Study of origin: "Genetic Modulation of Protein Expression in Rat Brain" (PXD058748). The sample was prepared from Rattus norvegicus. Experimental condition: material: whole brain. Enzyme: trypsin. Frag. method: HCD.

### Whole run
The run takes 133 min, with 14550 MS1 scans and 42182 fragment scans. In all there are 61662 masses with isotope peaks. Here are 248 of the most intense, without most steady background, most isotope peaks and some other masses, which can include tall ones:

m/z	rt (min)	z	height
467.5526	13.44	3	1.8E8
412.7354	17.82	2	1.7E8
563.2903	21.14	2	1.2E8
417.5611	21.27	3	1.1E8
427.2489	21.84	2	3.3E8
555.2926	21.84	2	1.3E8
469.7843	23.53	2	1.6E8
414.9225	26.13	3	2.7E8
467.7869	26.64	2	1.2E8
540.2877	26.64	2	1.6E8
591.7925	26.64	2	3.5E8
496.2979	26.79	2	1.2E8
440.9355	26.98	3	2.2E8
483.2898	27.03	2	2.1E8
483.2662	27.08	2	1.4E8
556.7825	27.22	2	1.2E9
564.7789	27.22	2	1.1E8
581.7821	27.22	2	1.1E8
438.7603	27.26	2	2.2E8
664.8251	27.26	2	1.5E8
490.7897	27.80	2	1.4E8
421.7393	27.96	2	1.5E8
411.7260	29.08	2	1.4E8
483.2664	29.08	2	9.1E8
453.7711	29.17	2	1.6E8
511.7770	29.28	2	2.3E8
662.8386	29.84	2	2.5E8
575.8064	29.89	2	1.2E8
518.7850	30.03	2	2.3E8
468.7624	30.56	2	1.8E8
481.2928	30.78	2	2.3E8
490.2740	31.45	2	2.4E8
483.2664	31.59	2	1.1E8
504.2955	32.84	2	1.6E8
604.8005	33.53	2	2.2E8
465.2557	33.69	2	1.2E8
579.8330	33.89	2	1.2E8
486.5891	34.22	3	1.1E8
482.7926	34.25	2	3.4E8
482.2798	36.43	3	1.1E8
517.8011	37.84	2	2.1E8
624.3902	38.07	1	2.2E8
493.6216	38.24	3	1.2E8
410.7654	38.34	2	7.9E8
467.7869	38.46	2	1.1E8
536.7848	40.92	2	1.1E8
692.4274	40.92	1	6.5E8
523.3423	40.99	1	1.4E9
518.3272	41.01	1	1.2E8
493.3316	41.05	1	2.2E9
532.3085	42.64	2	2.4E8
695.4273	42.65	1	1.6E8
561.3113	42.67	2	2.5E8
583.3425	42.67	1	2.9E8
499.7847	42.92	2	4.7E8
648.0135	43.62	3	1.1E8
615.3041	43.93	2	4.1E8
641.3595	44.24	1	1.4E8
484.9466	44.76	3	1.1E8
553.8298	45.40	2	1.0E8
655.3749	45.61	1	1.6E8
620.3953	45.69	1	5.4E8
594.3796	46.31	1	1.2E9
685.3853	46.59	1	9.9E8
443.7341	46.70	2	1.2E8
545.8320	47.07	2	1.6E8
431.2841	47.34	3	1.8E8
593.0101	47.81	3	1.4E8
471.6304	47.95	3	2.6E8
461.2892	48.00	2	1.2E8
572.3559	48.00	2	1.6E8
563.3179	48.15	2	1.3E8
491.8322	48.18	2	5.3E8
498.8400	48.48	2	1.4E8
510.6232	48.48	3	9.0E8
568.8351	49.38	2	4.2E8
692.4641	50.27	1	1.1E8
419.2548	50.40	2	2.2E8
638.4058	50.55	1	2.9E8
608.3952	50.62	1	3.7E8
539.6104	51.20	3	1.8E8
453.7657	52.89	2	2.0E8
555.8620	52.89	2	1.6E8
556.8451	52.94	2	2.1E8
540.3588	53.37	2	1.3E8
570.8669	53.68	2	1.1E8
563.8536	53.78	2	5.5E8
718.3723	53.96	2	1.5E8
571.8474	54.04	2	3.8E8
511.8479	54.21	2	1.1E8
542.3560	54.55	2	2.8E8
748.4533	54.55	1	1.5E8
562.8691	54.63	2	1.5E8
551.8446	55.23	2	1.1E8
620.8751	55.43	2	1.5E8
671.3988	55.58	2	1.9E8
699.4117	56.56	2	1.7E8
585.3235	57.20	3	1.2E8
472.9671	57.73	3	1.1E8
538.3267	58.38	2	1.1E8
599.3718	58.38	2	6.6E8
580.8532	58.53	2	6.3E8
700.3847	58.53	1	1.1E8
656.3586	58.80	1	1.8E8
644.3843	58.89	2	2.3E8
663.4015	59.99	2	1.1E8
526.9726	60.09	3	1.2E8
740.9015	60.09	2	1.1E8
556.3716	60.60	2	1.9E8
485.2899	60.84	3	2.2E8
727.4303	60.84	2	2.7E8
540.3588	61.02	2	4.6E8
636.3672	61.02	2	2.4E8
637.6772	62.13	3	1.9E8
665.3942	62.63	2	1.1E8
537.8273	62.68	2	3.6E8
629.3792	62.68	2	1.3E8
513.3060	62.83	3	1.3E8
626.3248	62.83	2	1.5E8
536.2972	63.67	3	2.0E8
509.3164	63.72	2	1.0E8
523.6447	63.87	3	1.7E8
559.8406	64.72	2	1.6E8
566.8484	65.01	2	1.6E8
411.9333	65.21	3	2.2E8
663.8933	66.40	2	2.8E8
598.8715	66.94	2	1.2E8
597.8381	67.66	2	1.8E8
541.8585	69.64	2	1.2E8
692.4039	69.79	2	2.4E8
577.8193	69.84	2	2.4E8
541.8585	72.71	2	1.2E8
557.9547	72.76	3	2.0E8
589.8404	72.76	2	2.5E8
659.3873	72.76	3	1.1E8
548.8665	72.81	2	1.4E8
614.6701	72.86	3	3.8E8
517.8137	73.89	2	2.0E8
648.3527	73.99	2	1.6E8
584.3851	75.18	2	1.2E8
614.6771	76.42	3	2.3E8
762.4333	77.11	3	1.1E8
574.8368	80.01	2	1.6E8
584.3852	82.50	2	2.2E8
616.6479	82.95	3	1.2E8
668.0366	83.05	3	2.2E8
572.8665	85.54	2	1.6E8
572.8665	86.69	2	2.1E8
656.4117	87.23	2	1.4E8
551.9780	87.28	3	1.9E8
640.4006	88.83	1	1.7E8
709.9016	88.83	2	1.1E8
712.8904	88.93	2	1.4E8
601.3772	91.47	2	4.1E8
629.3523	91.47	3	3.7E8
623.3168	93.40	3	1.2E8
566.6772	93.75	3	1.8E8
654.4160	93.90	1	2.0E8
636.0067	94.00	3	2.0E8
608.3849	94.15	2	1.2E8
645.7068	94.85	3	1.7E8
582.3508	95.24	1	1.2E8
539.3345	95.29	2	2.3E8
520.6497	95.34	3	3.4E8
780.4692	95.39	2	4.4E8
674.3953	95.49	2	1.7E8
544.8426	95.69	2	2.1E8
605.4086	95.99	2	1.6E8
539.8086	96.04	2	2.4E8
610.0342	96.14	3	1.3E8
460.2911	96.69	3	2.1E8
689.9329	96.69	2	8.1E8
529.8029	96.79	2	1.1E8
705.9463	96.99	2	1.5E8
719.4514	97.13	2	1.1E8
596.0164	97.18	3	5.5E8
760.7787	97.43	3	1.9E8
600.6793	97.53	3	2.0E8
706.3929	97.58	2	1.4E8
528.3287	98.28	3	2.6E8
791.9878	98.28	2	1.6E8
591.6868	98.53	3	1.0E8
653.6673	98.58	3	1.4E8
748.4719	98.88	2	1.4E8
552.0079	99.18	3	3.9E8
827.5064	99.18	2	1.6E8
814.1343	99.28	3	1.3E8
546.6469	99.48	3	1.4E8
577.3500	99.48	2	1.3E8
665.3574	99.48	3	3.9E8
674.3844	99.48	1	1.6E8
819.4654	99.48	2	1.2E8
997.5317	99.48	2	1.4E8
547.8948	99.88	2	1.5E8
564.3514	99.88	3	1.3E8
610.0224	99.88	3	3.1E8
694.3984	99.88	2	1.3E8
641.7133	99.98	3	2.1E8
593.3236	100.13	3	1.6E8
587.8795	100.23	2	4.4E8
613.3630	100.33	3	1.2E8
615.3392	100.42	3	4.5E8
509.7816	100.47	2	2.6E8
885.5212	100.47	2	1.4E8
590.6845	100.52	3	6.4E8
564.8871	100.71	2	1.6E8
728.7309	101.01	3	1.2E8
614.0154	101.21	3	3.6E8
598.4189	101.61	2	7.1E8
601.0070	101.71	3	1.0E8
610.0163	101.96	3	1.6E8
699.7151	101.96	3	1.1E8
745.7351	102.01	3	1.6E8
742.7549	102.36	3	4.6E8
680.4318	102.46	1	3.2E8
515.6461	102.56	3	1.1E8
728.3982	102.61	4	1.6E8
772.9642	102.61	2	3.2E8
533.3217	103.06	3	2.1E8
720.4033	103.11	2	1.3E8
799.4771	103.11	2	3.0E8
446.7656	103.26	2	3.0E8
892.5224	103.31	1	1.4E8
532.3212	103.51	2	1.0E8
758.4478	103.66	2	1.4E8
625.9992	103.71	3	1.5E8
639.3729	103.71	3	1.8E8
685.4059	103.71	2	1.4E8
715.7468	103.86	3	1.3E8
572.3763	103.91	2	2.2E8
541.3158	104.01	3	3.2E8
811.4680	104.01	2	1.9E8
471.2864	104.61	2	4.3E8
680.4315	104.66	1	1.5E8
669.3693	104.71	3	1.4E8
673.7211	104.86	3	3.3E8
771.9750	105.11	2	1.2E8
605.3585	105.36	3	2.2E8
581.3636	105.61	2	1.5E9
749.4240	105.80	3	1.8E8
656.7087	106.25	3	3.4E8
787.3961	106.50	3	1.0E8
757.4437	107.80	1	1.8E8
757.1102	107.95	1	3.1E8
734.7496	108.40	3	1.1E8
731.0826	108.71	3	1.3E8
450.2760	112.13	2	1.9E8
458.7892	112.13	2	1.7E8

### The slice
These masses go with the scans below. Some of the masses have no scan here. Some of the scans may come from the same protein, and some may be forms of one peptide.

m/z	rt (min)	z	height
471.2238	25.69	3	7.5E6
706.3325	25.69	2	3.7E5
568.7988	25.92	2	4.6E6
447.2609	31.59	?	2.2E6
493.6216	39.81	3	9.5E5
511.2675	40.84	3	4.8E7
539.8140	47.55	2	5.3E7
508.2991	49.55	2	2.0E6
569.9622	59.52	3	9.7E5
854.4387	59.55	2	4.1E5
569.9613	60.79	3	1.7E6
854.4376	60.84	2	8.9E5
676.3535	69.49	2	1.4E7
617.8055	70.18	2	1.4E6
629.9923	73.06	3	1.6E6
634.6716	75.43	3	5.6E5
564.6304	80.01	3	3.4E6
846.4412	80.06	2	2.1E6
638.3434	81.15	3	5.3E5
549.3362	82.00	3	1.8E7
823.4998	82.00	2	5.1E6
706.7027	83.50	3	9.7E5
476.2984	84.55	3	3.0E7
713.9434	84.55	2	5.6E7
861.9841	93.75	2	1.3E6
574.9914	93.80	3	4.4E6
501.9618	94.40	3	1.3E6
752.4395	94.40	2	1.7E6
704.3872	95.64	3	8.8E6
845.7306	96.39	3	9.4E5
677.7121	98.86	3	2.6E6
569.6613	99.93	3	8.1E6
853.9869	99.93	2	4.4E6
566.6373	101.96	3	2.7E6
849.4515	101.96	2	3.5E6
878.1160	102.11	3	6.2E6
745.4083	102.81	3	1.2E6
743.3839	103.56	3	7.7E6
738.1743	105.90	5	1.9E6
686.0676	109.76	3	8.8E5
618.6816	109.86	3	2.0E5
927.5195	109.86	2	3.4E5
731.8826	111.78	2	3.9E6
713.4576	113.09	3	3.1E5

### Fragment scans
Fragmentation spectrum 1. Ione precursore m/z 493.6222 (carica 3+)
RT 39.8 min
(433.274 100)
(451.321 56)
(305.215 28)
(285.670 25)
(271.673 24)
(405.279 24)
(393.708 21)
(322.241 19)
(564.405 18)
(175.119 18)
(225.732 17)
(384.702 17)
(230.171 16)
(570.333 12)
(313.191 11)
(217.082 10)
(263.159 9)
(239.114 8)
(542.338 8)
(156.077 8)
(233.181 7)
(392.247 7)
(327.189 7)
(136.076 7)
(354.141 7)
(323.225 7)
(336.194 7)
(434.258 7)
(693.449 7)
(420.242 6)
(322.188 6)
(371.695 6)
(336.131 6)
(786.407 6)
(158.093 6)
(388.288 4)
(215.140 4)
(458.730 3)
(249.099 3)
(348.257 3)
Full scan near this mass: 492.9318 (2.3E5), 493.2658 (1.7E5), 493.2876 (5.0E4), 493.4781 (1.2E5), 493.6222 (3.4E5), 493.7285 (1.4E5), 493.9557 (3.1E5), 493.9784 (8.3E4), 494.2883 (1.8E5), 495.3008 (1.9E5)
Suggested sequence: (tmtpro)-QHTDEIK(tmtpro)
Posterior probability: 99%
Fragment ions: int. TD (217.082); int. HT (239.114); b2 2+ (285.670); tag ion (305.215); b3-H2O 2+ (327.189); int. HTD-H2O (336.131); b3 2+ (336.194); int. HTD (354.141); b4-H2O 2+ (384.702); b4 2+ (393.708); a1 (405.279); b1 (433.274); y1 (451.321); a2 (542.338); y2 (564.405); b2 (570.333); y3 (693.449); b4 (786.407)

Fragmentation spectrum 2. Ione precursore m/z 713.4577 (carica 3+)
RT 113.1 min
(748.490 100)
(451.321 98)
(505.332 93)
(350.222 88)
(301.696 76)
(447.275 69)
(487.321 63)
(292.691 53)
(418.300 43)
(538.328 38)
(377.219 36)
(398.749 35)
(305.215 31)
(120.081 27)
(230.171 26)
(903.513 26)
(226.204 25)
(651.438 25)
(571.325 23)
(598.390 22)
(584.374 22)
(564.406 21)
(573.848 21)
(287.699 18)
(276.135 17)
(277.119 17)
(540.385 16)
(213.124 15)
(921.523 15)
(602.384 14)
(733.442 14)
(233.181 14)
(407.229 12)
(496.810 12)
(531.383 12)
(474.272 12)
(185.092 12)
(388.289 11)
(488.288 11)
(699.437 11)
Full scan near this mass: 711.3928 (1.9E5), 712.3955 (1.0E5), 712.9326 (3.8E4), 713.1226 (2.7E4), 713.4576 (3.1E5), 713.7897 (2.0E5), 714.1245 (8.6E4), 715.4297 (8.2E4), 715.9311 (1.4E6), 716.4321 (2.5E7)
Suggested sequence: (tmtpro)-LSPPPPVTALLPSIK(tmtpro)
Posterior probability: 99%
Fragment ions: tag ion (305.215); b1 (418.300); y1 (451.321); b2-H2O (487.321); int. PPPPV (488.288); b2 (505.332); y2 (564.406); b3-H2O (584.374); b3 (602.384); y3 (651.438); b4 (699.437); y4 (748.490)

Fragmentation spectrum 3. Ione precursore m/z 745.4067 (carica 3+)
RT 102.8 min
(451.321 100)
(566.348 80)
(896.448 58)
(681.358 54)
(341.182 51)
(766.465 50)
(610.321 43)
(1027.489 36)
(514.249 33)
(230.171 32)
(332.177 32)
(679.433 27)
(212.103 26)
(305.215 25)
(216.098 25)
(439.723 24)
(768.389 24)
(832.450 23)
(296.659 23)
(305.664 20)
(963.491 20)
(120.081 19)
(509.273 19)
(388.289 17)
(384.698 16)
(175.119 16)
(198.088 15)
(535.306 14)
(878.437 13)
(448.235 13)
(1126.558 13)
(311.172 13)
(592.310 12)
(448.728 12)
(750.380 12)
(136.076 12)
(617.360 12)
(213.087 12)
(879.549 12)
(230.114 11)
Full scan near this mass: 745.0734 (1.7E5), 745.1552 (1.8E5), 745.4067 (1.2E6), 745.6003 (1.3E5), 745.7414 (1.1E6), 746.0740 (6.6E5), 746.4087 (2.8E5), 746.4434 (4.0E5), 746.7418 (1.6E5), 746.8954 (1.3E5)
Suggested sequence: (tmtpro)-GM(ox)TASQMVQTLSLDK(tmtpro)
Posterior probability: 99%
Fragment ions: int. SQ-H2O (198.088); int. QT-H2O (212.103); int. SQ (216.098); int. QT (230.114); tag ion (305.215); y1 (451.321); b2 (509.273); y2 (566.348); b3-H2O (592.310); b3 (610.321); b4-CH4SO (617.360); y3 (679.433); b4 (681.358); b5-H2O (750.380); y4 (766.465); b5 (768.389); b6-CH4SO (832.450); b6-H2O (878.437); y5 (879.549); b6 (896.448); b7-CH4SO (963.491); b7 (1027.489); b8 (1126.558)

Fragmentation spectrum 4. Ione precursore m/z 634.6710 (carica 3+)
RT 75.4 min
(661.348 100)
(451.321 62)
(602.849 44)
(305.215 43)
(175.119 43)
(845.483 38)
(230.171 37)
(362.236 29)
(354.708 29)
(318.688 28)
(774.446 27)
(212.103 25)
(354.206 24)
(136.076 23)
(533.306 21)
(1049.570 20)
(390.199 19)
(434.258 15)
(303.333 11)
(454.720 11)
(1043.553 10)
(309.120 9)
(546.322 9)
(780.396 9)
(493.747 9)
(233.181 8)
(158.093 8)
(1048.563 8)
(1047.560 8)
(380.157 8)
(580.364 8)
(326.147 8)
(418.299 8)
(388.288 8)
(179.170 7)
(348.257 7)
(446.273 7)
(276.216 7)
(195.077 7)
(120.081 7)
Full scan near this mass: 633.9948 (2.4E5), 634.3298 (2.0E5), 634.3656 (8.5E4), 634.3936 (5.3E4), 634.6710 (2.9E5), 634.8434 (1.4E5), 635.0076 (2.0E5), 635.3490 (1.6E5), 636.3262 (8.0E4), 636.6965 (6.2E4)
Suggested sequence: (tmtpro)-GPSDPNNAALQSSLAR
Posterior probability: 99%
Fragment ions: y1-NH3 (158.093); y1 (175.119); tag ion (305.215); int. PNN (326.147); b1 (362.236); y4 (446.273); y5 (533.306); b3 (546.322); b4 (661.348); y7 (774.446); y8 (845.483)

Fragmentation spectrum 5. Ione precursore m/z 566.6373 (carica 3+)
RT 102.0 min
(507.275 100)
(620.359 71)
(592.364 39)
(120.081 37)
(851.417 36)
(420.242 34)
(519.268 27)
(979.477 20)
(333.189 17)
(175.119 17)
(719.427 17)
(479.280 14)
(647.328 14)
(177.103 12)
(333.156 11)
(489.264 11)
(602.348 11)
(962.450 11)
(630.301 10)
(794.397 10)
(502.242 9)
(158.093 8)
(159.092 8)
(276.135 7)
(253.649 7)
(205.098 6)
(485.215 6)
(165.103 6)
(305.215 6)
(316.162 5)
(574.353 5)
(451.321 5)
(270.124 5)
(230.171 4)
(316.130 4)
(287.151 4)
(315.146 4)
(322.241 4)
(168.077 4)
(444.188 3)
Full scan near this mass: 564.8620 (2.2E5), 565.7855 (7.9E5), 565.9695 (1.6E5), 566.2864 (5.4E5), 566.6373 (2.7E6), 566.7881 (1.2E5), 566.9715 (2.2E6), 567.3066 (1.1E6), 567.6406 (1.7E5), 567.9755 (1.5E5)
Suggested sequence: (tmtpro)-DSIVQGFQWGTR
Posterior probability: 99%
Fragment ions: Imm-F (120.081); y1-NH3 (158.093); Imm-W (159.092); y1 (175.119); int. GF-CO (177.103); int. GF (205.098); int. FQ (276.135); int. QW-CO (287.151); tag ion (305.215); int. QW (315.146); y3-NH3 (316.162); int. QGF (333.156); y3 (333.189); b1 (420.242); a2 (479.280); b2-H2O (489.264); y4-NH3 (502.242); b2 (507.275); y4 (519.268); a3 (592.364); b3-H2O (602.348); b3 (620.359); y5-NH3 (630.301); y5 (647.328); b4 (719.427); y6 (794.397); y7 (851.417); y8-NH3 (962.450); y8 (979.477)

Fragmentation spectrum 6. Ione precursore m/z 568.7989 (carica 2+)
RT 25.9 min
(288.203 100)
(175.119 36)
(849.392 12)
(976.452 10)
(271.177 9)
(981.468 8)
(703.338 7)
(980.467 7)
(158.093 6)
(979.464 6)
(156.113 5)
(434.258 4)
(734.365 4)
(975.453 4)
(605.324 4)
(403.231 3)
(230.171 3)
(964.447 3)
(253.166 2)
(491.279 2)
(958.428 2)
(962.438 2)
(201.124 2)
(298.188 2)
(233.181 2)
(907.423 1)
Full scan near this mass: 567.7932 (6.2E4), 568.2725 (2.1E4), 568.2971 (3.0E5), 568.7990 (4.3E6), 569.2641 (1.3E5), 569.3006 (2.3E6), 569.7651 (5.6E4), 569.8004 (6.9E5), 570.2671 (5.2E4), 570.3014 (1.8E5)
Suggested sequence: (tmtpro)-EGNEDIR
Posterior probability: 99%
Fragment ions: y1-NH3 (158.093); y1 (175.119); y2-NH3 (271.177); y2 (288.203); y3 (403.231); b1 (434.258); b2 (491.279); b3 (605.324); y6 (703.338); b4 (734.365); b5 (849.392)

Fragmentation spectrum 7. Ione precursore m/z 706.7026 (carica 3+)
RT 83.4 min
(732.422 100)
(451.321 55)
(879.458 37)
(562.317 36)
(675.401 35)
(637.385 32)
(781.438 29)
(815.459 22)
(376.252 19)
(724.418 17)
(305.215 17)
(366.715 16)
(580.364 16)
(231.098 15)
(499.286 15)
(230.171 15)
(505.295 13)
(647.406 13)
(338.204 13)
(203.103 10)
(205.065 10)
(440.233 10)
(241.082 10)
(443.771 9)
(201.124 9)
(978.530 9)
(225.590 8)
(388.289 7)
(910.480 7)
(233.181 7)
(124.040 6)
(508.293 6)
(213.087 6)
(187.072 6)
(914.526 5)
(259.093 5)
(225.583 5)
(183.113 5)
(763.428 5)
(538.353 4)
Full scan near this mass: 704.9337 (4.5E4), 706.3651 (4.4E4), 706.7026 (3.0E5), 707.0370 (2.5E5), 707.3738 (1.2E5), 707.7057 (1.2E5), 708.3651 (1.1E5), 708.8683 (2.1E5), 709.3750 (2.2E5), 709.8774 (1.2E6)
Suggested sequence: (tmtpro)-AEGLGM(ox)VTEEGSGEK(tmtpro)
Posterior probability: 99%
Fragment ions: int. VT-H2O (183.113); int. EG (187.072); int. VT (201.124); int. TE-CO (203.103); int. GM(ox) (205.065); int. TE-H2O (213.087); int. TE (231.098); int. EE-H2O (241.082); int. EE (259.093); tag ion (305.215); b1 (376.252); y1 (451.321); b2 (505.295); b3 (562.317); y2 (580.364); y3 (637.385); a4 (647.406); b4 (675.401); y4 (724.418); b5 (732.422); y5-H2O (763.428); y5 (781.438); b6-CH4SO (815.459); b6 (879.458); y6 (910.480); b7-CH4SO (914.526); b7 (978.530)

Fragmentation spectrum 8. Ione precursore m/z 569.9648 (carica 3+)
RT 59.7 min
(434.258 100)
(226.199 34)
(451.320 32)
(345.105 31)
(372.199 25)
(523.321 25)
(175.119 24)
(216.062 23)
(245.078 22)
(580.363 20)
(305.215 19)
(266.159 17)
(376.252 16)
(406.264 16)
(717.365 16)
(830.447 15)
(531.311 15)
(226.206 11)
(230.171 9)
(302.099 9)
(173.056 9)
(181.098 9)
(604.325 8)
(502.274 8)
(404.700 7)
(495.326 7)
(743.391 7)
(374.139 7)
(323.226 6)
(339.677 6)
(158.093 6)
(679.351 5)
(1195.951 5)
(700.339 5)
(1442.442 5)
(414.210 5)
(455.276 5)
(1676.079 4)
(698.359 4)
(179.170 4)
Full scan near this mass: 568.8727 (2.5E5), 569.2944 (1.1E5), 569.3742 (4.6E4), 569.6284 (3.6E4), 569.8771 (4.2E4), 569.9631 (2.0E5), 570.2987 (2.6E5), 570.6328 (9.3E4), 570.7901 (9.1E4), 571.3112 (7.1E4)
Suggested sequence: (tmtpro)-EPM(ox)EALNTAQGAR
Posterior probability: 90%
Fragment ions: y1-NH3 (158.093); y1 (175.119); tag ion (305.215); int. PM(ox)E (374.139); a1 (406.264); y4-NH3 (414.210); b1 (434.258); y5 (502.274); b2 (531.311); y7-NH3 (700.339); y7 (717.365); b4-CH4SO (743.391); y8 (830.447)

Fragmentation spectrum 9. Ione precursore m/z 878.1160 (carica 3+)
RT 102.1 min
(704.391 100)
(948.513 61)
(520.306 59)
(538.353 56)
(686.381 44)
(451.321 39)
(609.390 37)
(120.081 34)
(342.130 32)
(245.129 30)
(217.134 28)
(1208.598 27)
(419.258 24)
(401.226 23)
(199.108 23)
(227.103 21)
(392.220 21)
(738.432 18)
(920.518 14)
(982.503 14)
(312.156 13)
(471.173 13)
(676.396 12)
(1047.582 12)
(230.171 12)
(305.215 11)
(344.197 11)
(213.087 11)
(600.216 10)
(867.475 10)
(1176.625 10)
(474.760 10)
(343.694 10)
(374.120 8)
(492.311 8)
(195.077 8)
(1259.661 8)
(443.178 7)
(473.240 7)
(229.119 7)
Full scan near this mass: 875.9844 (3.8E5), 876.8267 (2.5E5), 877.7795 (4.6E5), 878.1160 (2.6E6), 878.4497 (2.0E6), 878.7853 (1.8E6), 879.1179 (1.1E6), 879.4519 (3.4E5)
Suggested sequence: (tmtpro)-NTPSPFVETFPEDEEASK(tmtpro)
Posterior probability: 99%
Fragment ions: Imm-F (120.081); int. TP (199.108); int. PF-CO (217.134); int. PE (227.103); int. VE (229.119); int. PF (245.129); tag ion (305.215); int. PED (342.130); int. PFV (344.197); int. EDE (374.120); b1 (419.258); y1 (451.321); int. PEDE (471.173); int. PFVE (473.240); a2 (492.311); b2 (520.306); y2 (538.353); int. PEDEE (600.216); y3 (609.390); a4 (676.396); b4-H2O (686.381); b4 (704.391); y4 (738.432); y5 (867.475); a6 (920.518); b6 (948.513); y6 (982.503); b7 (1047.582); b8 (1176.625); y8 (1208.598); b9-H2O (1259.661)

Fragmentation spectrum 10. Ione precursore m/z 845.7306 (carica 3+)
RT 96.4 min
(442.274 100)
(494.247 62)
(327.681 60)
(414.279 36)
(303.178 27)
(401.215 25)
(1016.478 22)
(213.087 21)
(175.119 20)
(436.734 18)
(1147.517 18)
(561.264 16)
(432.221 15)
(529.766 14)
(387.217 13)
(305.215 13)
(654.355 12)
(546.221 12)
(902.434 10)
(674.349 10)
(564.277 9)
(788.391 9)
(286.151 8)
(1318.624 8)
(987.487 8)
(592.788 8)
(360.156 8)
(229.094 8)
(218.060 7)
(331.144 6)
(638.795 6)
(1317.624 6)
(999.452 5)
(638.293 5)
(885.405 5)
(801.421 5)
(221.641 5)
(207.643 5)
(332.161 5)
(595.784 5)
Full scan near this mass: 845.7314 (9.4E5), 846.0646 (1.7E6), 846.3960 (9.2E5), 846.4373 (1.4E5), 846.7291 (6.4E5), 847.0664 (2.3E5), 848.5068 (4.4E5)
Suggested sequence: (tmtpro)-HPDFADAC(cam)GLMNNNIEEQR
Posterior probability: 99%
Fragment ions: y1 (175.119); int. PD (213.087); int. C(cam)G (218.060); b1 2+ (221.641); int. NN (229.094); y2-NH3 (286.151); y2 (303.178); tag ion (305.215); b3 2+ (327.681); int. C(cam)GL (331.144); int. PDF (360.156); b4 2+ (401.215); a1 (414.279); y3 (432.221); b5 2+ (436.734); b1 (442.274); b6 2+ (494.247); b7 2+ (529.766); int. PDFAD (546.221); y4 (561.264); b9 2+ (638.293); b9 2+ isotope (638.795); b3 (654.355); y5 (674.349); y6 (788.391); b4 (801.421); y7-NH3 (885.405); y7 (902.434); b6 (987.487); y8-NH3 (999.452); y8 (1016.478); y9 (1147.517); y11 (1317.624); y11 isotope (1318.624)

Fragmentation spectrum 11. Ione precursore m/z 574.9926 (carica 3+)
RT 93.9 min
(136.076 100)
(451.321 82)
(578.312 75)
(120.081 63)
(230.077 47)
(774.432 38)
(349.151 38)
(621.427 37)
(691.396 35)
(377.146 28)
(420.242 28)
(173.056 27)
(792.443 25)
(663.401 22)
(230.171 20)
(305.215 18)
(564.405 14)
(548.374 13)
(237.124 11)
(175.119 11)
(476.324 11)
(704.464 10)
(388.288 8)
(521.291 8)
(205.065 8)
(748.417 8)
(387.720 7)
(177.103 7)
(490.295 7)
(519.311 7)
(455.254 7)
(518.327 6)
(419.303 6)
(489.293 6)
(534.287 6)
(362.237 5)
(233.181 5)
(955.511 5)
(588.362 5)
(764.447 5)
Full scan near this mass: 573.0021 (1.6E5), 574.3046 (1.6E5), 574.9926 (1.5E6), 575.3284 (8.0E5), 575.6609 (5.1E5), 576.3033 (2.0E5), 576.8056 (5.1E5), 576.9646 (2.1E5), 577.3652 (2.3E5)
Suggested sequence: (tmtpro)-DTGITYM(ox)GIK(tmtpro)
Posterior probability: 99%
Fragment ions: Imm-Y (136.076); int. M(ox)G (205.065); tag ion (305.215); b1 (420.242); y1 (451.321); b2 (521.291); y2 (564.405); b3 (578.312); y3 (621.427); a4 (663.401); b4 (691.396); y4-CH4SO (704.464); a5 (764.447); b5-H2O (774.432); b5 (792.443); b6 (955.511)

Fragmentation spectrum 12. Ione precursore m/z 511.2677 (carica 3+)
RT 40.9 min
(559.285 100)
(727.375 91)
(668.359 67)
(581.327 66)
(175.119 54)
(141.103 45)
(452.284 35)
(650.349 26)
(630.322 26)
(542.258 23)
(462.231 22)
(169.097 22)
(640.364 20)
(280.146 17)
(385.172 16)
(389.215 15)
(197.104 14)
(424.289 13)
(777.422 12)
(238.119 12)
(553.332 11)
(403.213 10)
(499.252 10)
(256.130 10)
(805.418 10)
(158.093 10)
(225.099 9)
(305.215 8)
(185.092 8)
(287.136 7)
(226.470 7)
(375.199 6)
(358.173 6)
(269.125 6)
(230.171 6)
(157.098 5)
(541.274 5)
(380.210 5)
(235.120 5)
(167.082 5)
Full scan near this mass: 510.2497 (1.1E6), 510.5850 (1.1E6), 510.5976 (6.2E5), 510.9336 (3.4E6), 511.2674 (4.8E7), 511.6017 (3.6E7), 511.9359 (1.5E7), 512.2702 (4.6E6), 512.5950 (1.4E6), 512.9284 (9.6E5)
Suggested sequence: no confident match

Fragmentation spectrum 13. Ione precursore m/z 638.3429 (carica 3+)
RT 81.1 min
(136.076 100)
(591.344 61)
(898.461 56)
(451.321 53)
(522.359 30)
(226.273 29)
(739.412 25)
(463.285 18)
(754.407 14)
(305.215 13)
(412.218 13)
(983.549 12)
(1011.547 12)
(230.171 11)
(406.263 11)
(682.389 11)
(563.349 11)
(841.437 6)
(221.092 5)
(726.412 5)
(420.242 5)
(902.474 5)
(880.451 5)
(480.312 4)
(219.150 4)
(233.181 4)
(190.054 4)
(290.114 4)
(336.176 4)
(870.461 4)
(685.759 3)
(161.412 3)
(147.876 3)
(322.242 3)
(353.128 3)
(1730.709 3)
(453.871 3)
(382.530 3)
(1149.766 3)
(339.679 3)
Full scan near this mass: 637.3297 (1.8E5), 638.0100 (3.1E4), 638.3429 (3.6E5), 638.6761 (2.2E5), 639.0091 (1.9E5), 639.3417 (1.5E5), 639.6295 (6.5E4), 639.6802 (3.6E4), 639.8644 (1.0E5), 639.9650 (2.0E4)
Suggested sequence: (tmtpro)-TGQYSGIYGC(cam)AK(tmtpro)
Posterior probability: 99%
Fragment ions: Imm-Y (136.076); int. YG (221.092); tag ion (305.215); b1 (406.263); y1 (451.321); b2 (463.285); y2 (522.359); a3 (563.349); b3 (591.344); y3 (682.389); a4 (726.412); y4 (739.412); b4 (754.407); b5 (841.437); a6 (870.461); b6-H2O (880.451); b6 (898.461); y5 (902.474); a7 (983.549); b7 (1011.547)

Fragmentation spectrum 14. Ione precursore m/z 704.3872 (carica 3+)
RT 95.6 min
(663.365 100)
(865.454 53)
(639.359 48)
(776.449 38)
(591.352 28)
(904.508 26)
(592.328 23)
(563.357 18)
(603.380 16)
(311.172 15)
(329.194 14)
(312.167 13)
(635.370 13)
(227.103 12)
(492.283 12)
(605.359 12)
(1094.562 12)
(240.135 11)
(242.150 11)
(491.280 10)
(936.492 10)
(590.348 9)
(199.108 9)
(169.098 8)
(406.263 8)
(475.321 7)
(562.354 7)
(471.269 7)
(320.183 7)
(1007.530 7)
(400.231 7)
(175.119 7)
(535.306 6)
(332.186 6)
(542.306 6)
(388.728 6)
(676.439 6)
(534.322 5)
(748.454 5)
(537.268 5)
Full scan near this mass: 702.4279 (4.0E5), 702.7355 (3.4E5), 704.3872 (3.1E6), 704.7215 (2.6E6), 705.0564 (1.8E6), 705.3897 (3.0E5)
Suggested sequence: (tmtpro)-TEGALQISAAPEPAAAPGR
Posterior probability: 99%
Fragment ions: int. AP (169.098); y1 (175.119); int. PE-CO (199.108); int. PE (227.103); int. AAP (240.135); int. LQ (242.150); int. PAAA (311.172); y3-NH3 (312.167); y7 2+ (320.183); y3 (329.194); y4 (400.231); b1 (406.263); y5 (471.269); b2 (535.306); int. PEPAAA (537.268); y6 (542.306); b3 (592.328); a4 (635.370); y7 (639.359); b4 (663.365); a5 (748.454); b5 (776.449); y9 (865.454); b6 (904.508); y10 (936.492); y11 (1007.530); y12 (1094.562)

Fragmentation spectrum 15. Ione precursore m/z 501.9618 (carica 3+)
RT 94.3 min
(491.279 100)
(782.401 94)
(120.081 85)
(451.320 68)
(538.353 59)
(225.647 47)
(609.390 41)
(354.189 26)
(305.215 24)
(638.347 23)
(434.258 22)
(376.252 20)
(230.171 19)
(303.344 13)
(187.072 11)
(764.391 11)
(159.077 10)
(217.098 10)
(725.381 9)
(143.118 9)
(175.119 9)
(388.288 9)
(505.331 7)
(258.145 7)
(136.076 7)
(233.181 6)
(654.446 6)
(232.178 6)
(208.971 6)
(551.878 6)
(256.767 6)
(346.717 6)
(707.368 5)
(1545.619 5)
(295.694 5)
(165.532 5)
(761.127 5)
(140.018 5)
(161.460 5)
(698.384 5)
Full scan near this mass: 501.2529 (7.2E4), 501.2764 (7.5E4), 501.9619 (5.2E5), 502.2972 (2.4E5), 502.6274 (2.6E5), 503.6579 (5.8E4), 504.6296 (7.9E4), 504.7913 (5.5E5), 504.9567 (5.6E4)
Suggested sequence: (tmtpro)-ADFSGIASK(tmtpro)
Posterior probability: 99%
Fragment ions: Imm-F (120.081); int. AS (159.077); int. SGI (258.145); tag ion (305.215); b1 (376.252); y1 (451.320); b2 (491.279); y2 (538.353); y3 (609.390); b3 (638.347); b4-H2O (707.368); b4 (725.381); b5-H2O (764.391); b5 (782.401)

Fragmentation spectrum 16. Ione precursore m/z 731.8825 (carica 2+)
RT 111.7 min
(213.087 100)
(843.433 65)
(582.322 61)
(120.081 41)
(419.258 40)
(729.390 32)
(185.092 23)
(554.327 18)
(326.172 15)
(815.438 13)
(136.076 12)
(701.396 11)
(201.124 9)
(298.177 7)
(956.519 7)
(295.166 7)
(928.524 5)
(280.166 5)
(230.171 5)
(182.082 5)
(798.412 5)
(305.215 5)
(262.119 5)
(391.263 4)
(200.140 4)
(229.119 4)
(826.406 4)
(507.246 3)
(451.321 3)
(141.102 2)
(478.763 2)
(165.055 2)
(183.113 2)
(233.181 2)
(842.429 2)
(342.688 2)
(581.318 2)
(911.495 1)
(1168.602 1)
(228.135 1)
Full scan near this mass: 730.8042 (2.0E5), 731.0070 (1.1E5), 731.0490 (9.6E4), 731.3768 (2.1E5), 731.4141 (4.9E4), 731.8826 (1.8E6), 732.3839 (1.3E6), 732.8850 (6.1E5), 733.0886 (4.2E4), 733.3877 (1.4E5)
Suggested sequence: (tmtpro)-NYFNLPDIY
Posterior probability: 99%
Fragment ions: Imm-F (120.081); Imm-Y (136.076); y1 (182.082); int. PD-CO (185.092); int. NL-CO (200.140); int. DI-CO (201.124); int. PD (213.087); int. NL (228.135); int. DI (229.119); int. FN (262.119); y2 (295.166); tag ion (305.215); int. LPD (326.172); a1 (391.263); b1 (419.258); y4 (507.246); a2 (554.327); b2 (582.322); a3 (701.396); b3 (729.390); a4 (815.438); b4-NH3 (826.406); b4 (843.433); a5 (928.524); b5 (956.519); b7 (1168.602)

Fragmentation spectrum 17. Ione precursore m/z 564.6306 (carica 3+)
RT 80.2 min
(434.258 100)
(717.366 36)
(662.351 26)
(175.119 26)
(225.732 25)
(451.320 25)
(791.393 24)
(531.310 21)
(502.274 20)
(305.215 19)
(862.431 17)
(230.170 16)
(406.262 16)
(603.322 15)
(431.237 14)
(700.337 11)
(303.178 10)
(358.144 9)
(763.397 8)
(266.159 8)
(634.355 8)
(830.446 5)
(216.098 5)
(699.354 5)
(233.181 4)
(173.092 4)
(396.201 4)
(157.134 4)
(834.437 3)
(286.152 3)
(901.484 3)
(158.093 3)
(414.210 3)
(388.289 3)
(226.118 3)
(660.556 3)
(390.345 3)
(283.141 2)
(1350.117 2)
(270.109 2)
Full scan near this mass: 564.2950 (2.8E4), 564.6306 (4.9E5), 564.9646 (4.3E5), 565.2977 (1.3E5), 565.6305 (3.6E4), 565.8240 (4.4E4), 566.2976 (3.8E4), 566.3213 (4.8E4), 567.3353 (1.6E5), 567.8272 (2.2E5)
Compared with scan 8, the neutral mass is about 16.00 Da lighter. The peaks in common include that scan's b1, b2, y1, y5, y7 and y8.
Suggested sequence: (tmtpro)-EPMEALNTAQGAR
Posterior probability: 99%
Fragment ions: y1-NH3 (158.093); int. TA (173.092); y1 (175.119); int. NT (216.098); y3-NH3 (286.152); y3 (303.178); tag ion (305.215); int. PME (358.144); a1 (406.262); y4-NH3 (414.210); y4 (431.237); b1 (434.258); y5 (502.274); b2 (531.310); y6 (603.322); a3 (634.355); b3 (662.351); y7-H2O (699.354); y7-NH3 (700.337); y7 (717.366); a4 (763.397); b4 (791.393); y8 (830.446); a5 (834.437); b5 (862.431); y9 (901.484)

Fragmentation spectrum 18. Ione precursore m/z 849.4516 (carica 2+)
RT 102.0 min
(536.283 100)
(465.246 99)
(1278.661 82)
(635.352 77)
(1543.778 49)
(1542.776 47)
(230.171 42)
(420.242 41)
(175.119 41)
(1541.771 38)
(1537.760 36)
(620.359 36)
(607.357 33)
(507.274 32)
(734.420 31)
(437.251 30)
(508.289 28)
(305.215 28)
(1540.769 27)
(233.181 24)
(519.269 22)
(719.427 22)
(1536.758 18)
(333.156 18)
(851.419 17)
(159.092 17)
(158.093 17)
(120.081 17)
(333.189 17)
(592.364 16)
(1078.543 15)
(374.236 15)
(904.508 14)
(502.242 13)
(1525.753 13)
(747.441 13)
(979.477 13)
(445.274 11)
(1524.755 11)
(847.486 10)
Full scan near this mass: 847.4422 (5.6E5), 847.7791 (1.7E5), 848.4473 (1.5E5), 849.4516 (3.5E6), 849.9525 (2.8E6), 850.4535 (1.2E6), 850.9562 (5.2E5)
The same neutral mass as scan 5, at another charge and at about the same time. Shared peaks include scan 5's b2, b3, b4, y1, y3, y4, y7 and y8.
Suggested sequence: (tmtpro)-DSIVQGFQWGTR
Posterior probability: 99%
Fragment ions: Imm-F (120.081); y1-NH3 (158.093); Imm-W (159.092); y1 (175.119); tag ion (305.215); int. QGF (333.156); y3 (333.189); b1 (420.242); y4-NH3 (502.242); b2 (507.274); y4 (519.269); a3 (592.364); b3 (620.359); b4 (719.427); b5 (847.486); y7 (851.419); b6 (904.508); y8 (979.477); y9 (1078.543); y11 (1278.661)

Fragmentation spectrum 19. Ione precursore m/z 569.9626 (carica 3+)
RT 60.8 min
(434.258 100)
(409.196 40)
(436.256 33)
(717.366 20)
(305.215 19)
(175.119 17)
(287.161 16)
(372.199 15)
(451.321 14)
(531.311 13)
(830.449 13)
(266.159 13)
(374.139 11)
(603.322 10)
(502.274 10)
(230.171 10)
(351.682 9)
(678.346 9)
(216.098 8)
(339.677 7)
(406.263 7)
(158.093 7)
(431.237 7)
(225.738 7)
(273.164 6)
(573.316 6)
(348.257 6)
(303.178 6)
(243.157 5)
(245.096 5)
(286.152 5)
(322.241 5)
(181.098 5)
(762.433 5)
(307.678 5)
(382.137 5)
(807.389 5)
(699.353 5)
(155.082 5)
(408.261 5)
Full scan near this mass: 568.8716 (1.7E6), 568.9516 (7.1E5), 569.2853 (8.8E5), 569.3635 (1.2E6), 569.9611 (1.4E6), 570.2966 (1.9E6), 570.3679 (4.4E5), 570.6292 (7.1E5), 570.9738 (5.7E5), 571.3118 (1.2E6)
Same precursor as scan 8. The peaks in common include that scan's b1, b2, y1, y5, y7 and y8.
Suggested sequence: (tmtpro)-EPM(ox)EALNTAQGAR
Posterior probability: 99%
Fragment ions: y1-NH3 (158.093); y1 (175.119); int. NT (216.098); int. PM(ox) (245.096); y3-NH3 (286.152); y3 (303.178); tag ion (305.215); int. PM(ox)E (374.139); a1 (406.263); y4 (431.237); b1 (434.258); y5 (502.274); b2 (531.311); y6 (603.322); b3 (678.346); y7-H2O (699.353); y7 (717.366); b4 (807.389); y8 (830.449)

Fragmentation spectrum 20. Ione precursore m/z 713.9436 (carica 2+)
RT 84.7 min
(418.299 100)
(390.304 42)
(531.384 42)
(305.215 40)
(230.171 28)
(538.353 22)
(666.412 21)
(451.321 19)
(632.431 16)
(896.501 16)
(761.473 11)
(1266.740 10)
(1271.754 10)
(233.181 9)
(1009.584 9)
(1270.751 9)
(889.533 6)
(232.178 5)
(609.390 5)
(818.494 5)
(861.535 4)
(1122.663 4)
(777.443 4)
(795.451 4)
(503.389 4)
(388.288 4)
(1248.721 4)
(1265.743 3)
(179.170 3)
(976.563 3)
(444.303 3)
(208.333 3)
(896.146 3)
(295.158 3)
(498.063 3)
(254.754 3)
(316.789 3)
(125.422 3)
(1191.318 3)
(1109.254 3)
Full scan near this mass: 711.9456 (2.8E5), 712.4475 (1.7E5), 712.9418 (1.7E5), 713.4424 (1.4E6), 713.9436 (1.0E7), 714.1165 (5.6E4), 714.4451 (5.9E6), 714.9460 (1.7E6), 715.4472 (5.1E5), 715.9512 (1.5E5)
Suggested sequence: (tmtpro)-LITEGASK(tmtpro)
Posterior probability: 99%
Fragment ions: tag ion (305.215); a1 (390.304); b1 (418.299); y1 (451.321); a2 (503.389); b2 (531.384); y2 (538.353); y3 (609.390); b3 (632.431); y4 (666.412); b4 (761.473); y5-H2O (777.443); y5 (795.451); b5 (818.494); a6 (861.535); b6 (889.533); y6 (896.501); b7 (976.563); y7 (1009.584)

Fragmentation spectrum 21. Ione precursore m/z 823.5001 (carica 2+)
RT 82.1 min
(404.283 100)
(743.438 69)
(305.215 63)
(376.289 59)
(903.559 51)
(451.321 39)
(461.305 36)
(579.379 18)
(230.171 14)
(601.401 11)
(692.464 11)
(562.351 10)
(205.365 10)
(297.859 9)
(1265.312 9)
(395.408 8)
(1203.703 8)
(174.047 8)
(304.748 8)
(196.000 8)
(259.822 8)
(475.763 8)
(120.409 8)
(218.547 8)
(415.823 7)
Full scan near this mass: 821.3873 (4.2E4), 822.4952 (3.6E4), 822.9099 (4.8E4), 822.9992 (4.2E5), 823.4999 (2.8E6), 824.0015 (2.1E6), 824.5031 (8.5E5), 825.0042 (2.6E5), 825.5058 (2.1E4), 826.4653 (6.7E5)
Suggested sequence: (tmtpro)-VGPANPNLQK(tmtpro)
Posterior probability: 99%
Fragment ions: tag ion (305.215); a1 (376.289); b1 (404.283); y1 (451.321); b2 (461.305); y2-NH3 (562.351); y2 (579.379); y3 (692.464); b5 (743.438); y5 (903.559)

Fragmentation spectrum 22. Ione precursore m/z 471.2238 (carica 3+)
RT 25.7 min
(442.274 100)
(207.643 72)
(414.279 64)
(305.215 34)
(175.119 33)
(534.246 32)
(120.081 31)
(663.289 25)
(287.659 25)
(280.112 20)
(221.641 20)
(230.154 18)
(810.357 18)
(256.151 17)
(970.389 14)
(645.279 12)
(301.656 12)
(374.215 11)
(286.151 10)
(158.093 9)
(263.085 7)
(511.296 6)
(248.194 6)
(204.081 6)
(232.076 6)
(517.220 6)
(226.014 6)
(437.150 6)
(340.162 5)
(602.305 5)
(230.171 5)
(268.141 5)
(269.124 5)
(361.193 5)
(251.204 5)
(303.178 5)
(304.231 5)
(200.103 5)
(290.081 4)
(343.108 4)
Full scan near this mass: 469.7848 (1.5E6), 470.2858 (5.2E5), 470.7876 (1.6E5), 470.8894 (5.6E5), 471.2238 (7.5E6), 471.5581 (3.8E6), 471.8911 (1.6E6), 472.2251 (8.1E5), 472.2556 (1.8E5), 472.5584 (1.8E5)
Suggested sequence: (tmtpro)-HC(cam)FEC(cam)AQR
Posterior probability: 99%
Fragment ions: Imm-F (120.081); y1-NH3 (158.093); y1 (175.119); int. AQ (200.103); int. C(cam)A-CO (204.081); b1 2+ (221.641); int. C(cam)A (232.076); y2-NH3 (286.151); int. EC(cam) (290.081); b2 2+ (301.656); y2 (303.178); tag ion (305.215); y3 (374.215); a1 (414.279); int. C(cam)FE (437.150); b1 (442.274); y4-NH3 (517.220); y4 (534.246); b2 (602.305); y5-H2O (645.279); y5 (663.289); y6 (810.357); y7 (970.389)

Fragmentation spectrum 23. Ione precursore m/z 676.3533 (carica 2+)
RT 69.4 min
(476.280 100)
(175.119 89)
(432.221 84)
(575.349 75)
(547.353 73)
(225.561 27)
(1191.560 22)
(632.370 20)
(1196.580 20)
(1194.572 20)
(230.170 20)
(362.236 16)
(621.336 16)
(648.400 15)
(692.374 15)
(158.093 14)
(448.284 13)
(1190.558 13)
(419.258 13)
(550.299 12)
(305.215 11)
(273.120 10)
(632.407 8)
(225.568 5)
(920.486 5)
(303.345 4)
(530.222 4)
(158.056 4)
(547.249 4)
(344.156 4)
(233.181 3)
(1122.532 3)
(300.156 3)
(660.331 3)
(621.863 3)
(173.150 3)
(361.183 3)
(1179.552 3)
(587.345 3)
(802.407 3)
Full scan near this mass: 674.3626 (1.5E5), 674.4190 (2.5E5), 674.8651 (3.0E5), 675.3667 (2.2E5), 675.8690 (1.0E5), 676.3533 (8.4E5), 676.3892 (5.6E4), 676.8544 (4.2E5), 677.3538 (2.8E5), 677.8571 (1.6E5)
Suggested sequence: (tmtpro)-NMAALDAADR
Posterior probability: 99%
Fragment ions: y1-NH3 (158.093); y1 (175.119); y2-NH3 (273.120); int. ALD (300.156); tag ion (305.215); y3-NH3 (344.156); y3 (361.183); b1 (419.258); y4 (432.221); y5-NH3 (530.222); y5 (547.249); b2 (550.299); b3 (621.336); y6 (660.331); b4 (692.374); y8 (802.407); b6 (920.486)

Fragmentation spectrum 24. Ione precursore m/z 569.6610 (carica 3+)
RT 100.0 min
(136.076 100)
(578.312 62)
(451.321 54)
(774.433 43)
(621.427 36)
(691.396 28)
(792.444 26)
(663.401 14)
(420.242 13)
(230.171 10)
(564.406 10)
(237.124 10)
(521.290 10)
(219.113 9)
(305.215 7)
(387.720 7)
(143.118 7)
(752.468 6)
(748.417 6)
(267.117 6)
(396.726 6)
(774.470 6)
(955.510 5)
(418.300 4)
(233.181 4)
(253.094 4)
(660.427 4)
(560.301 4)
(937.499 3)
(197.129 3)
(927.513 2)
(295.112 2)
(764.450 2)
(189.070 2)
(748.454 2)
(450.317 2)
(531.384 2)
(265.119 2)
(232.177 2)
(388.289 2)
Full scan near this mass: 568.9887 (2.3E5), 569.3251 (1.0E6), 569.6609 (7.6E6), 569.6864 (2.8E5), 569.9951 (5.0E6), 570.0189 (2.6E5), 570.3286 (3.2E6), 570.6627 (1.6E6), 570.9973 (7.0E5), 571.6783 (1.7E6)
Against scan 11, the neutral mass is about 15.99 Da lighter. Recurring here: scan 11's b2, b3, b4, b5, b6, y1, y2 and y3.
Suggested sequence: (tmtpro)-DTGITYMGIK(tmtpro)
Posterior probability: 99%
Fragment ions: Imm-Y (136.076); int. MG (189.070); int. TY-CO (237.124); int. TY (265.119); int. YM-CO (267.117); int. YM (295.112); tag ion (305.215); b1 (420.242); y1 (451.321); b2 (521.290); b3-H2O (560.301); y2 (564.406); b3 (578.312); y3 (621.427); a4 (663.401); b4 (691.396); y4 (752.468); a5 (764.450); b5-H2O (774.433); b5 (792.444); a6 (927.513); b6-H2O (937.499); b6 (955.510)

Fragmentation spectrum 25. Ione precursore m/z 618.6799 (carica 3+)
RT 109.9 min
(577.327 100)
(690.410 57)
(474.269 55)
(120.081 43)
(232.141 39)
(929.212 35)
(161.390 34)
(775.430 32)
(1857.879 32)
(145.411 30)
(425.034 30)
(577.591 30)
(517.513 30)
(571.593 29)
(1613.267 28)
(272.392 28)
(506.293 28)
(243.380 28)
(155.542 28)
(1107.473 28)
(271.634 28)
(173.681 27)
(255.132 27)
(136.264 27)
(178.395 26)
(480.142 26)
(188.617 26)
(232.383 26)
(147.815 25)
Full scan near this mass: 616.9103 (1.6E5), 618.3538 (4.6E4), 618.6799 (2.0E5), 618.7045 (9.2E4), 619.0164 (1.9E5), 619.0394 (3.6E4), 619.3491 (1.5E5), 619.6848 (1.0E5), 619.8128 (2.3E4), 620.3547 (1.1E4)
Suggested sequence: (tmtpro)-QGSLIEFSTILEGR
Posterior probability: 90%
Fragment ions: Imm-F (120.081); y2 (232.141); y4 (474.269); b3 (577.327); b4 (690.410); y7 (775.430)

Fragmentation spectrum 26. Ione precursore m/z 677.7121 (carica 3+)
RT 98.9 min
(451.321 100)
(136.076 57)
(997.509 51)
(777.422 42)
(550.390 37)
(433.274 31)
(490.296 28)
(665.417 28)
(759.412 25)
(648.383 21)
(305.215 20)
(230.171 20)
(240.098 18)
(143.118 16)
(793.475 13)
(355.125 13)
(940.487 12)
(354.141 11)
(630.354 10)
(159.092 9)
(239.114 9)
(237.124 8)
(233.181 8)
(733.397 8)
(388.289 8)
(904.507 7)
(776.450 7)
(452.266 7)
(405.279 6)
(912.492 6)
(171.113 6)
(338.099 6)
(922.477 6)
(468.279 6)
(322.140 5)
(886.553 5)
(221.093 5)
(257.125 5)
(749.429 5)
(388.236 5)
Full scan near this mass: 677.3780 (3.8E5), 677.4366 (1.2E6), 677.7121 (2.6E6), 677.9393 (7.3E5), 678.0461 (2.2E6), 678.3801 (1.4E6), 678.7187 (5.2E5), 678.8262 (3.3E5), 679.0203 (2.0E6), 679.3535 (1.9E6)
Suggested sequence: (tmtpro)-QGWTYGIQQDVK(tmtpro)
Posterior probability: 99%
Fragment ions: Imm-Y (136.076); int. GI-CO (143.118); Imm-W (159.092); int. GI (171.113); int. YG (221.093); int. QQ (257.125); tag ion (305.215); int. TYG (322.140); y4-H2O 2+ (388.236); a1 (405.279); b1 (433.274); y1 (451.321); y5-H2O 2+ (452.266); b2 (490.296); y2 (550.390); a3 (648.383); y3 (665.417); a4 (749.429); b4-H2O (759.412); y4-NH3 (776.450); b4 (777.422); y4 (793.475); y5-NH3 (904.507); a5 (912.492); b5-H2O (922.477); b5 (940.487); b6 (997.509)

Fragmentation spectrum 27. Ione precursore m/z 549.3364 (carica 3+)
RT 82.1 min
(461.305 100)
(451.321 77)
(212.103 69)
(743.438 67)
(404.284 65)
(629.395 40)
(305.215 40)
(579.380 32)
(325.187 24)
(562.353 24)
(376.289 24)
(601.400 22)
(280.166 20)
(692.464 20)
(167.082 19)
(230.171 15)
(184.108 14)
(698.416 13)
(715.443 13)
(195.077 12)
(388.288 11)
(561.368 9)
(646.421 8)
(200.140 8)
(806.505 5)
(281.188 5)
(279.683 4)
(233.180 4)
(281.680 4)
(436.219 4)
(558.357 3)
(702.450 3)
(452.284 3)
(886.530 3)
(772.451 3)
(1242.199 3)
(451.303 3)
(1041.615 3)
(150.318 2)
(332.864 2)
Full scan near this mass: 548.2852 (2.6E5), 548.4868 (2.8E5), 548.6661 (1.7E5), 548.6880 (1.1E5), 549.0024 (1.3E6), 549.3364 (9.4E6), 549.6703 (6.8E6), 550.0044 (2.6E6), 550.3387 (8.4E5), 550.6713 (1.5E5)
The same neutral mass as scan 21, in a different charge state and at about the same time. Recurring here: that scan's b1, b2, b5, y1, y2 and y3.
Suggested sequence: (tmtpro)-VGPANPNLQK(tmtpro)
Posterior probability: 99%
Fragment ions: int. NP-CO (184.108); int. NP (212.103); y2-NH3 2+ (281.680); tag ion (305.215); int. PNL (325.187); a1 (376.289); b1 (404.284); y1 (451.321); y5 2+ (452.284); b2 (461.305); b3 (558.357); y2-H2O (561.368); y2-NH3 (562.353); y2 (579.380); a4 (601.400); b4 (629.395); y3 (692.464); a5 (715.443); b5 (743.438); y4 (806.505); y5-NH3 (886.530)

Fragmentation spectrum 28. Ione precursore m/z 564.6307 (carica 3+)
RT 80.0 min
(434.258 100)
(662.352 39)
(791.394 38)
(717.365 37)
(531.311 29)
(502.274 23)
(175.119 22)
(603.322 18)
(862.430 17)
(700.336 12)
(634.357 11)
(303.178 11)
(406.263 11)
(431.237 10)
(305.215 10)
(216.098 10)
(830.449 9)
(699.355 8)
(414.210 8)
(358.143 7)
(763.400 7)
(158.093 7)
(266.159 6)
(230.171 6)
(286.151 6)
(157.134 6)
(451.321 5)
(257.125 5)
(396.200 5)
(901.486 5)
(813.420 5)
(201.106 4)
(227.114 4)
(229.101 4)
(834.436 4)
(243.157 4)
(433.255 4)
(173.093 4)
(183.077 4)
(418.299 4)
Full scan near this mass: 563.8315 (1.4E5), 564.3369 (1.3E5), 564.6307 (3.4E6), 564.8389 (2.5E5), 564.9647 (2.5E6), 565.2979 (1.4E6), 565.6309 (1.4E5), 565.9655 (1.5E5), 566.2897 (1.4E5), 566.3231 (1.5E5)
Same precursor as scan 17 and at about the same time. The peaks in common include scan 17's y1, y3, y4, y5, y6, y7, y8 and y9.
Suggested sequence: (tmtpro)-EPMEALNTAQGAR
Posterior probability: 99%
Fragment ions: y1-NH3 (158.093); int. TA (173.093); y1 (175.119); int. PM-CO (201.106); int. NT (216.098); int. PM (229.101); int. AQG (257.125); y3-NH3 (286.151); y3 (303.178); tag ion (305.215); int. PME (358.143); a1 (406.263); y4-NH3 (414.210); y4 (431.237); b1 (434.258); y5 (502.274); b2 (531.311); y6 (603.322); a3 (634.357); b3 (662.352); y7-H2O (699.355); y7-NH3 (700.336); y7 (717.365); a4 (763.400); b4 (791.394); y8-NH3 (813.420); y8 (830.449); a5 (834.436); b5 (862.430); y9 (901.486)

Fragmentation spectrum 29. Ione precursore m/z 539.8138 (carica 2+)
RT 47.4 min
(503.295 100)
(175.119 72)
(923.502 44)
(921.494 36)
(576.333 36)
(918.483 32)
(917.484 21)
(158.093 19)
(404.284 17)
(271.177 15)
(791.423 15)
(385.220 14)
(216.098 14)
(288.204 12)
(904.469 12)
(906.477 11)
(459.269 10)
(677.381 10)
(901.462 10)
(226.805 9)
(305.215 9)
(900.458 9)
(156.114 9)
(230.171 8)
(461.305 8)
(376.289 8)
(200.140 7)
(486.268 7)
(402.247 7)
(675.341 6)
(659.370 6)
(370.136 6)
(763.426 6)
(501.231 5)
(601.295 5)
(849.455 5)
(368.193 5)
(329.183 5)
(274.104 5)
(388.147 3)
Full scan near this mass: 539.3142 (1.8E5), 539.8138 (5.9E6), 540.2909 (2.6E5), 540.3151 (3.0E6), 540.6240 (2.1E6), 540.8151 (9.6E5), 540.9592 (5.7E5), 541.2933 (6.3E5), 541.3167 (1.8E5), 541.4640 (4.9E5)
Suggested sequence: (tmtpro)-VGDTNLR
Posterior probability: 99%
Fragment ions: y1-NH3 (158.093); y1 (175.119); int. TN (216.098); y2-NH3 (271.177); int. GDT (274.104); y2 (288.204); tag ion (305.215); int. TNL (329.183); a1 (376.289); y3-NH3 (385.220); int. GDTN (388.147); y3 (402.247); b1 (404.284); b2 (461.305); y4-NH3 (486.268); y4 (503.295); b3 (576.333); y5-NH3 (601.295); b4-H2O (659.370); y6 (675.341); b4 (677.381); a5 (763.426); b5 (791.423)

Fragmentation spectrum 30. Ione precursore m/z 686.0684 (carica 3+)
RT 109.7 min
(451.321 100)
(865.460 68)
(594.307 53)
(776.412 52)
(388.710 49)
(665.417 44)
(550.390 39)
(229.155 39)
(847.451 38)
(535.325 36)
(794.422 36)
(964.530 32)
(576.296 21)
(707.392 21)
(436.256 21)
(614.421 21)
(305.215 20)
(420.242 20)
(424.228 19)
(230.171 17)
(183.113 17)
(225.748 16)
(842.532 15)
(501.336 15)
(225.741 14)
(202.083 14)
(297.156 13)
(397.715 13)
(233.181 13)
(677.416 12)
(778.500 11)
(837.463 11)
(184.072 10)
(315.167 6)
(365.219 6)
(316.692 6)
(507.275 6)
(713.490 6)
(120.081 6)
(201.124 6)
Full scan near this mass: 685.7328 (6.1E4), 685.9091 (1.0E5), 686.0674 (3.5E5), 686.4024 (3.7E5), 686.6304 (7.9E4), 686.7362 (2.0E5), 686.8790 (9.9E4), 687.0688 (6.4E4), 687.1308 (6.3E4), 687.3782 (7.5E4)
Suggested sequence: (tmtpro)-DSSLSAVLNSIDVK(tmtpro)
Posterior probability: 99%
Fragment ions: int. SL-H2O (183.113); int. NS-H2O (184.072); int. SL (201.124); int. NS (202.083); int. LNS-H2O (297.156); tag ion (305.215); int. LNS (315.167); b1 (420.242); y1 (451.321); b2 (507.275); y2 (550.390); b3-H2O (576.296); b3 (594.307); y3 (665.417); b4 (707.392); b5-H2O (776.412); y4 (778.500); b5 (794.422); a6 (837.463); b6-H2O (847.451); b6 (865.460); b7 (964.530)

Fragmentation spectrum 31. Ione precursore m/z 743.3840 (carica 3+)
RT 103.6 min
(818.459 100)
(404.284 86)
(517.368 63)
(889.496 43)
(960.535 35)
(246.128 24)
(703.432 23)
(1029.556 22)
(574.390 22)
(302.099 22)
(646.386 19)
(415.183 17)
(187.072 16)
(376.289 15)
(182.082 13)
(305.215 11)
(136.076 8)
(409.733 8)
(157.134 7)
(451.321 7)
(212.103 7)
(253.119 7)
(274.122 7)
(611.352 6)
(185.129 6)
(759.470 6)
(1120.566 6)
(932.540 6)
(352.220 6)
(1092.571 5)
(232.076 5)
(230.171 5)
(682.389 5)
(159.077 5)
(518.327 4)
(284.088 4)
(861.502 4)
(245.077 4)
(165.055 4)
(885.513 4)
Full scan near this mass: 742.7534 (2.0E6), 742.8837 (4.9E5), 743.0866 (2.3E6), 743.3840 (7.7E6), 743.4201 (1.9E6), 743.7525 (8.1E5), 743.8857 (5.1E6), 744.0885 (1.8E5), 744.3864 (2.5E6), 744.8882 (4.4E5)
Suggested sequence: (tmtpro)-VGIEDASQFIEDNPHPR
Posterior probability: 90%
Fragment ions: int. AS (159.077); int. DA (187.072); int. NP (212.103); int. ED (245.077); tag ion (305.215); a1 (376.289); b1 (404.284); int. GIED (415.183); b3 (574.390); b4 (703.432); b5 (818.459); a6 (861.502); b6 (889.496)

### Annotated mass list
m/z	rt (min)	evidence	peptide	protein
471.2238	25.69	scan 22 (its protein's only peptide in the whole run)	(tmtpro)-HC(cam)FEC(cam)AQR	Agfg2 (rests on one peptide)
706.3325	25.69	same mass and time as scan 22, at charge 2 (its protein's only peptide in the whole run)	(tmtpro)-HC(cam)FEC(cam)AQR	Agfg2 (rests on one peptide)
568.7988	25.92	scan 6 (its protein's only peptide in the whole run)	(tmtpro)-EGNEDIR	Stx18 (rests on one peptide)
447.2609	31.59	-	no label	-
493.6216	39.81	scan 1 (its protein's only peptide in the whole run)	(tmtpro)-QHTDEIK(tmtpro)	Mmrn2 (rests on one peptide)
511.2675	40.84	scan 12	no label	-
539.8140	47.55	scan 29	(tmtpro)-VGDTNLR	Mpp3
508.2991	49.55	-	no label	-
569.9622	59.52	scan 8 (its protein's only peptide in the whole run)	(tmtpro)-EPM(ox)EALNTAQGAR	Tmem65 (rests on one peptide)
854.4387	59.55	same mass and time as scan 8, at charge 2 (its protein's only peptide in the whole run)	(tmtpro)-EPM(ox)EALNTAQGAR	Tmem65 (rests on one peptide)
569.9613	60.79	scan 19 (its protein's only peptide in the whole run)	(tmtpro)-EPM(ox)EALNTAQGAR	Tmem65 (rests on one peptide)
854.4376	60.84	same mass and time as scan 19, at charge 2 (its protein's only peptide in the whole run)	(tmtpro)-EPM(ox)EALNTAQGAR	Tmem65 (rests on one peptide)
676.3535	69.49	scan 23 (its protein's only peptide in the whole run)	(tmtpro)-NMAALDAADR	Cdipt (rests on one peptide)
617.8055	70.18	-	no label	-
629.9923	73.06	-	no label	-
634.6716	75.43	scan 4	(tmtpro)-GPSDPNNAALQSSLAR	Ipo4
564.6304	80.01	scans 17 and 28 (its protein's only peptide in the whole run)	(tmtpro)-EPMEALNTAQGAR	Tmem65 (rests on one peptide)
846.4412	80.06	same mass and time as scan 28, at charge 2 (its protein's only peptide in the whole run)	(tmtpro)-EPMEALNTAQGAR	Tmem65 (rests on one peptide)
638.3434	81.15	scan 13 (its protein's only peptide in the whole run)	(tmtpro)-TGQYSGIYGC(cam)AK(tmtpro)	Slc25a24 (rests on one peptide)
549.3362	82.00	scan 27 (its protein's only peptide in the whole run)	(tmtpro)-VGPANPNLQK(tmtpro)	Ca1 (rests on one peptide)
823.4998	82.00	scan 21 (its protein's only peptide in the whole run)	(tmtpro)-VGPANPNLQK(tmtpro)	Ca1 (rests on one peptide)
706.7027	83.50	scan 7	(tmtpro)-AEGLGM(ox)VTEEGSGEK(tmtpro)	Ryr2
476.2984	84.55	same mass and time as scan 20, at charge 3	(tmtpro)-LITEGASK(tmtpro)	Idh3a
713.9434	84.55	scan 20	(tmtpro)-LITEGASK(tmtpro)	Idh3a
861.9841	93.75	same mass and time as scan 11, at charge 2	(tmtpro)-DTGITYM(ox)GIK(tmtpro)	Dusp3
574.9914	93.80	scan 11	(tmtpro)-DTGITYM(ox)GIK(tmtpro)	Dusp3
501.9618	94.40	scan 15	(tmtpro)-ADFSGIASK(tmtpro)	Serpinb6a
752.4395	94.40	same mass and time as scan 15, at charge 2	(tmtpro)-ADFSGIASK(tmtpro)	Serpinb6a
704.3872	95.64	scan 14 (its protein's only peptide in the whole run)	(tmtpro)-TEGALQISAAPEPAAAPGR	Shank2 (rests on one peptide)
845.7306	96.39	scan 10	(tmtpro)-HPDFADAC(cam)GLMNNNIEEQR	Dnm1l
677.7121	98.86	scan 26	(tmtpro)-QGWTYGIQQDVK(tmtpro)	Ryr2
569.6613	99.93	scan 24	(tmtpro)-DTGITYMGIK(tmtpro)	Dusp3
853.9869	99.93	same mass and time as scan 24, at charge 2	(tmtpro)-DTGITYMGIK(tmtpro)	Dusp3
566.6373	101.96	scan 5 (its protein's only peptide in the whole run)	(tmtpro)-DSIVQGFQWGTR	Eftud2 (rests on one peptide)
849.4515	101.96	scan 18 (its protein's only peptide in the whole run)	(tmtpro)-DSIVQGFQWGTR	Eftud2 (rests on one peptide)
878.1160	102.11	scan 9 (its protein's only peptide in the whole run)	(tmtpro)-NTPSPFVETFPEDEEASK(tmtpro)	Gclc (rests on one peptide)
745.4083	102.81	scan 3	(tmtpro)-GM(ox)TASQMVQTLSLDK(tmtpro)	Serpinb6a
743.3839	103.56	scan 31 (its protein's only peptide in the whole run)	(tmtpro)-VGIEDASQFIEDNPHPR	Wdr35 (rests on one peptide)
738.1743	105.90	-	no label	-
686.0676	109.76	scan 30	(tmtpro)-DSSLSAVLNSIDVK(tmtpro)	Ryr2
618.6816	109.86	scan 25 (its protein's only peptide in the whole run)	(tmtpro)-QGSLIEFSTILEGR	Wfs1 (rests on one peptide)
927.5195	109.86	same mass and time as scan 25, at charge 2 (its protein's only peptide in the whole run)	(tmtpro)-QGSLIEFSTILEGR	Wfs1 (rests on one peptide)
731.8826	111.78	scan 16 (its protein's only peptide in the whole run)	(tmtpro)-NYFNLPDIY	Osbpl1a (rests on one peptide)
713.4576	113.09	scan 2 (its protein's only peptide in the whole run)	(tmtpro)-LSPPPPVTALLPSIK(tmtpro)	Cblb (rests on one peptide)

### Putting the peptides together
- Scans 3 and 15: 2 peptides of Serpin B6 (Serpinb6a, A0ABK0LM84). These scans cover residues 111-125 and 366-374 of its 443 residues.
- Scans 7, 26 and 30: 3 peptides of Ryanodine receptor 2 (Ryr2, B0LPN4). These scans cover residues 1007-1018, 3802-3816 and 4679-4692 of its 4955 residues.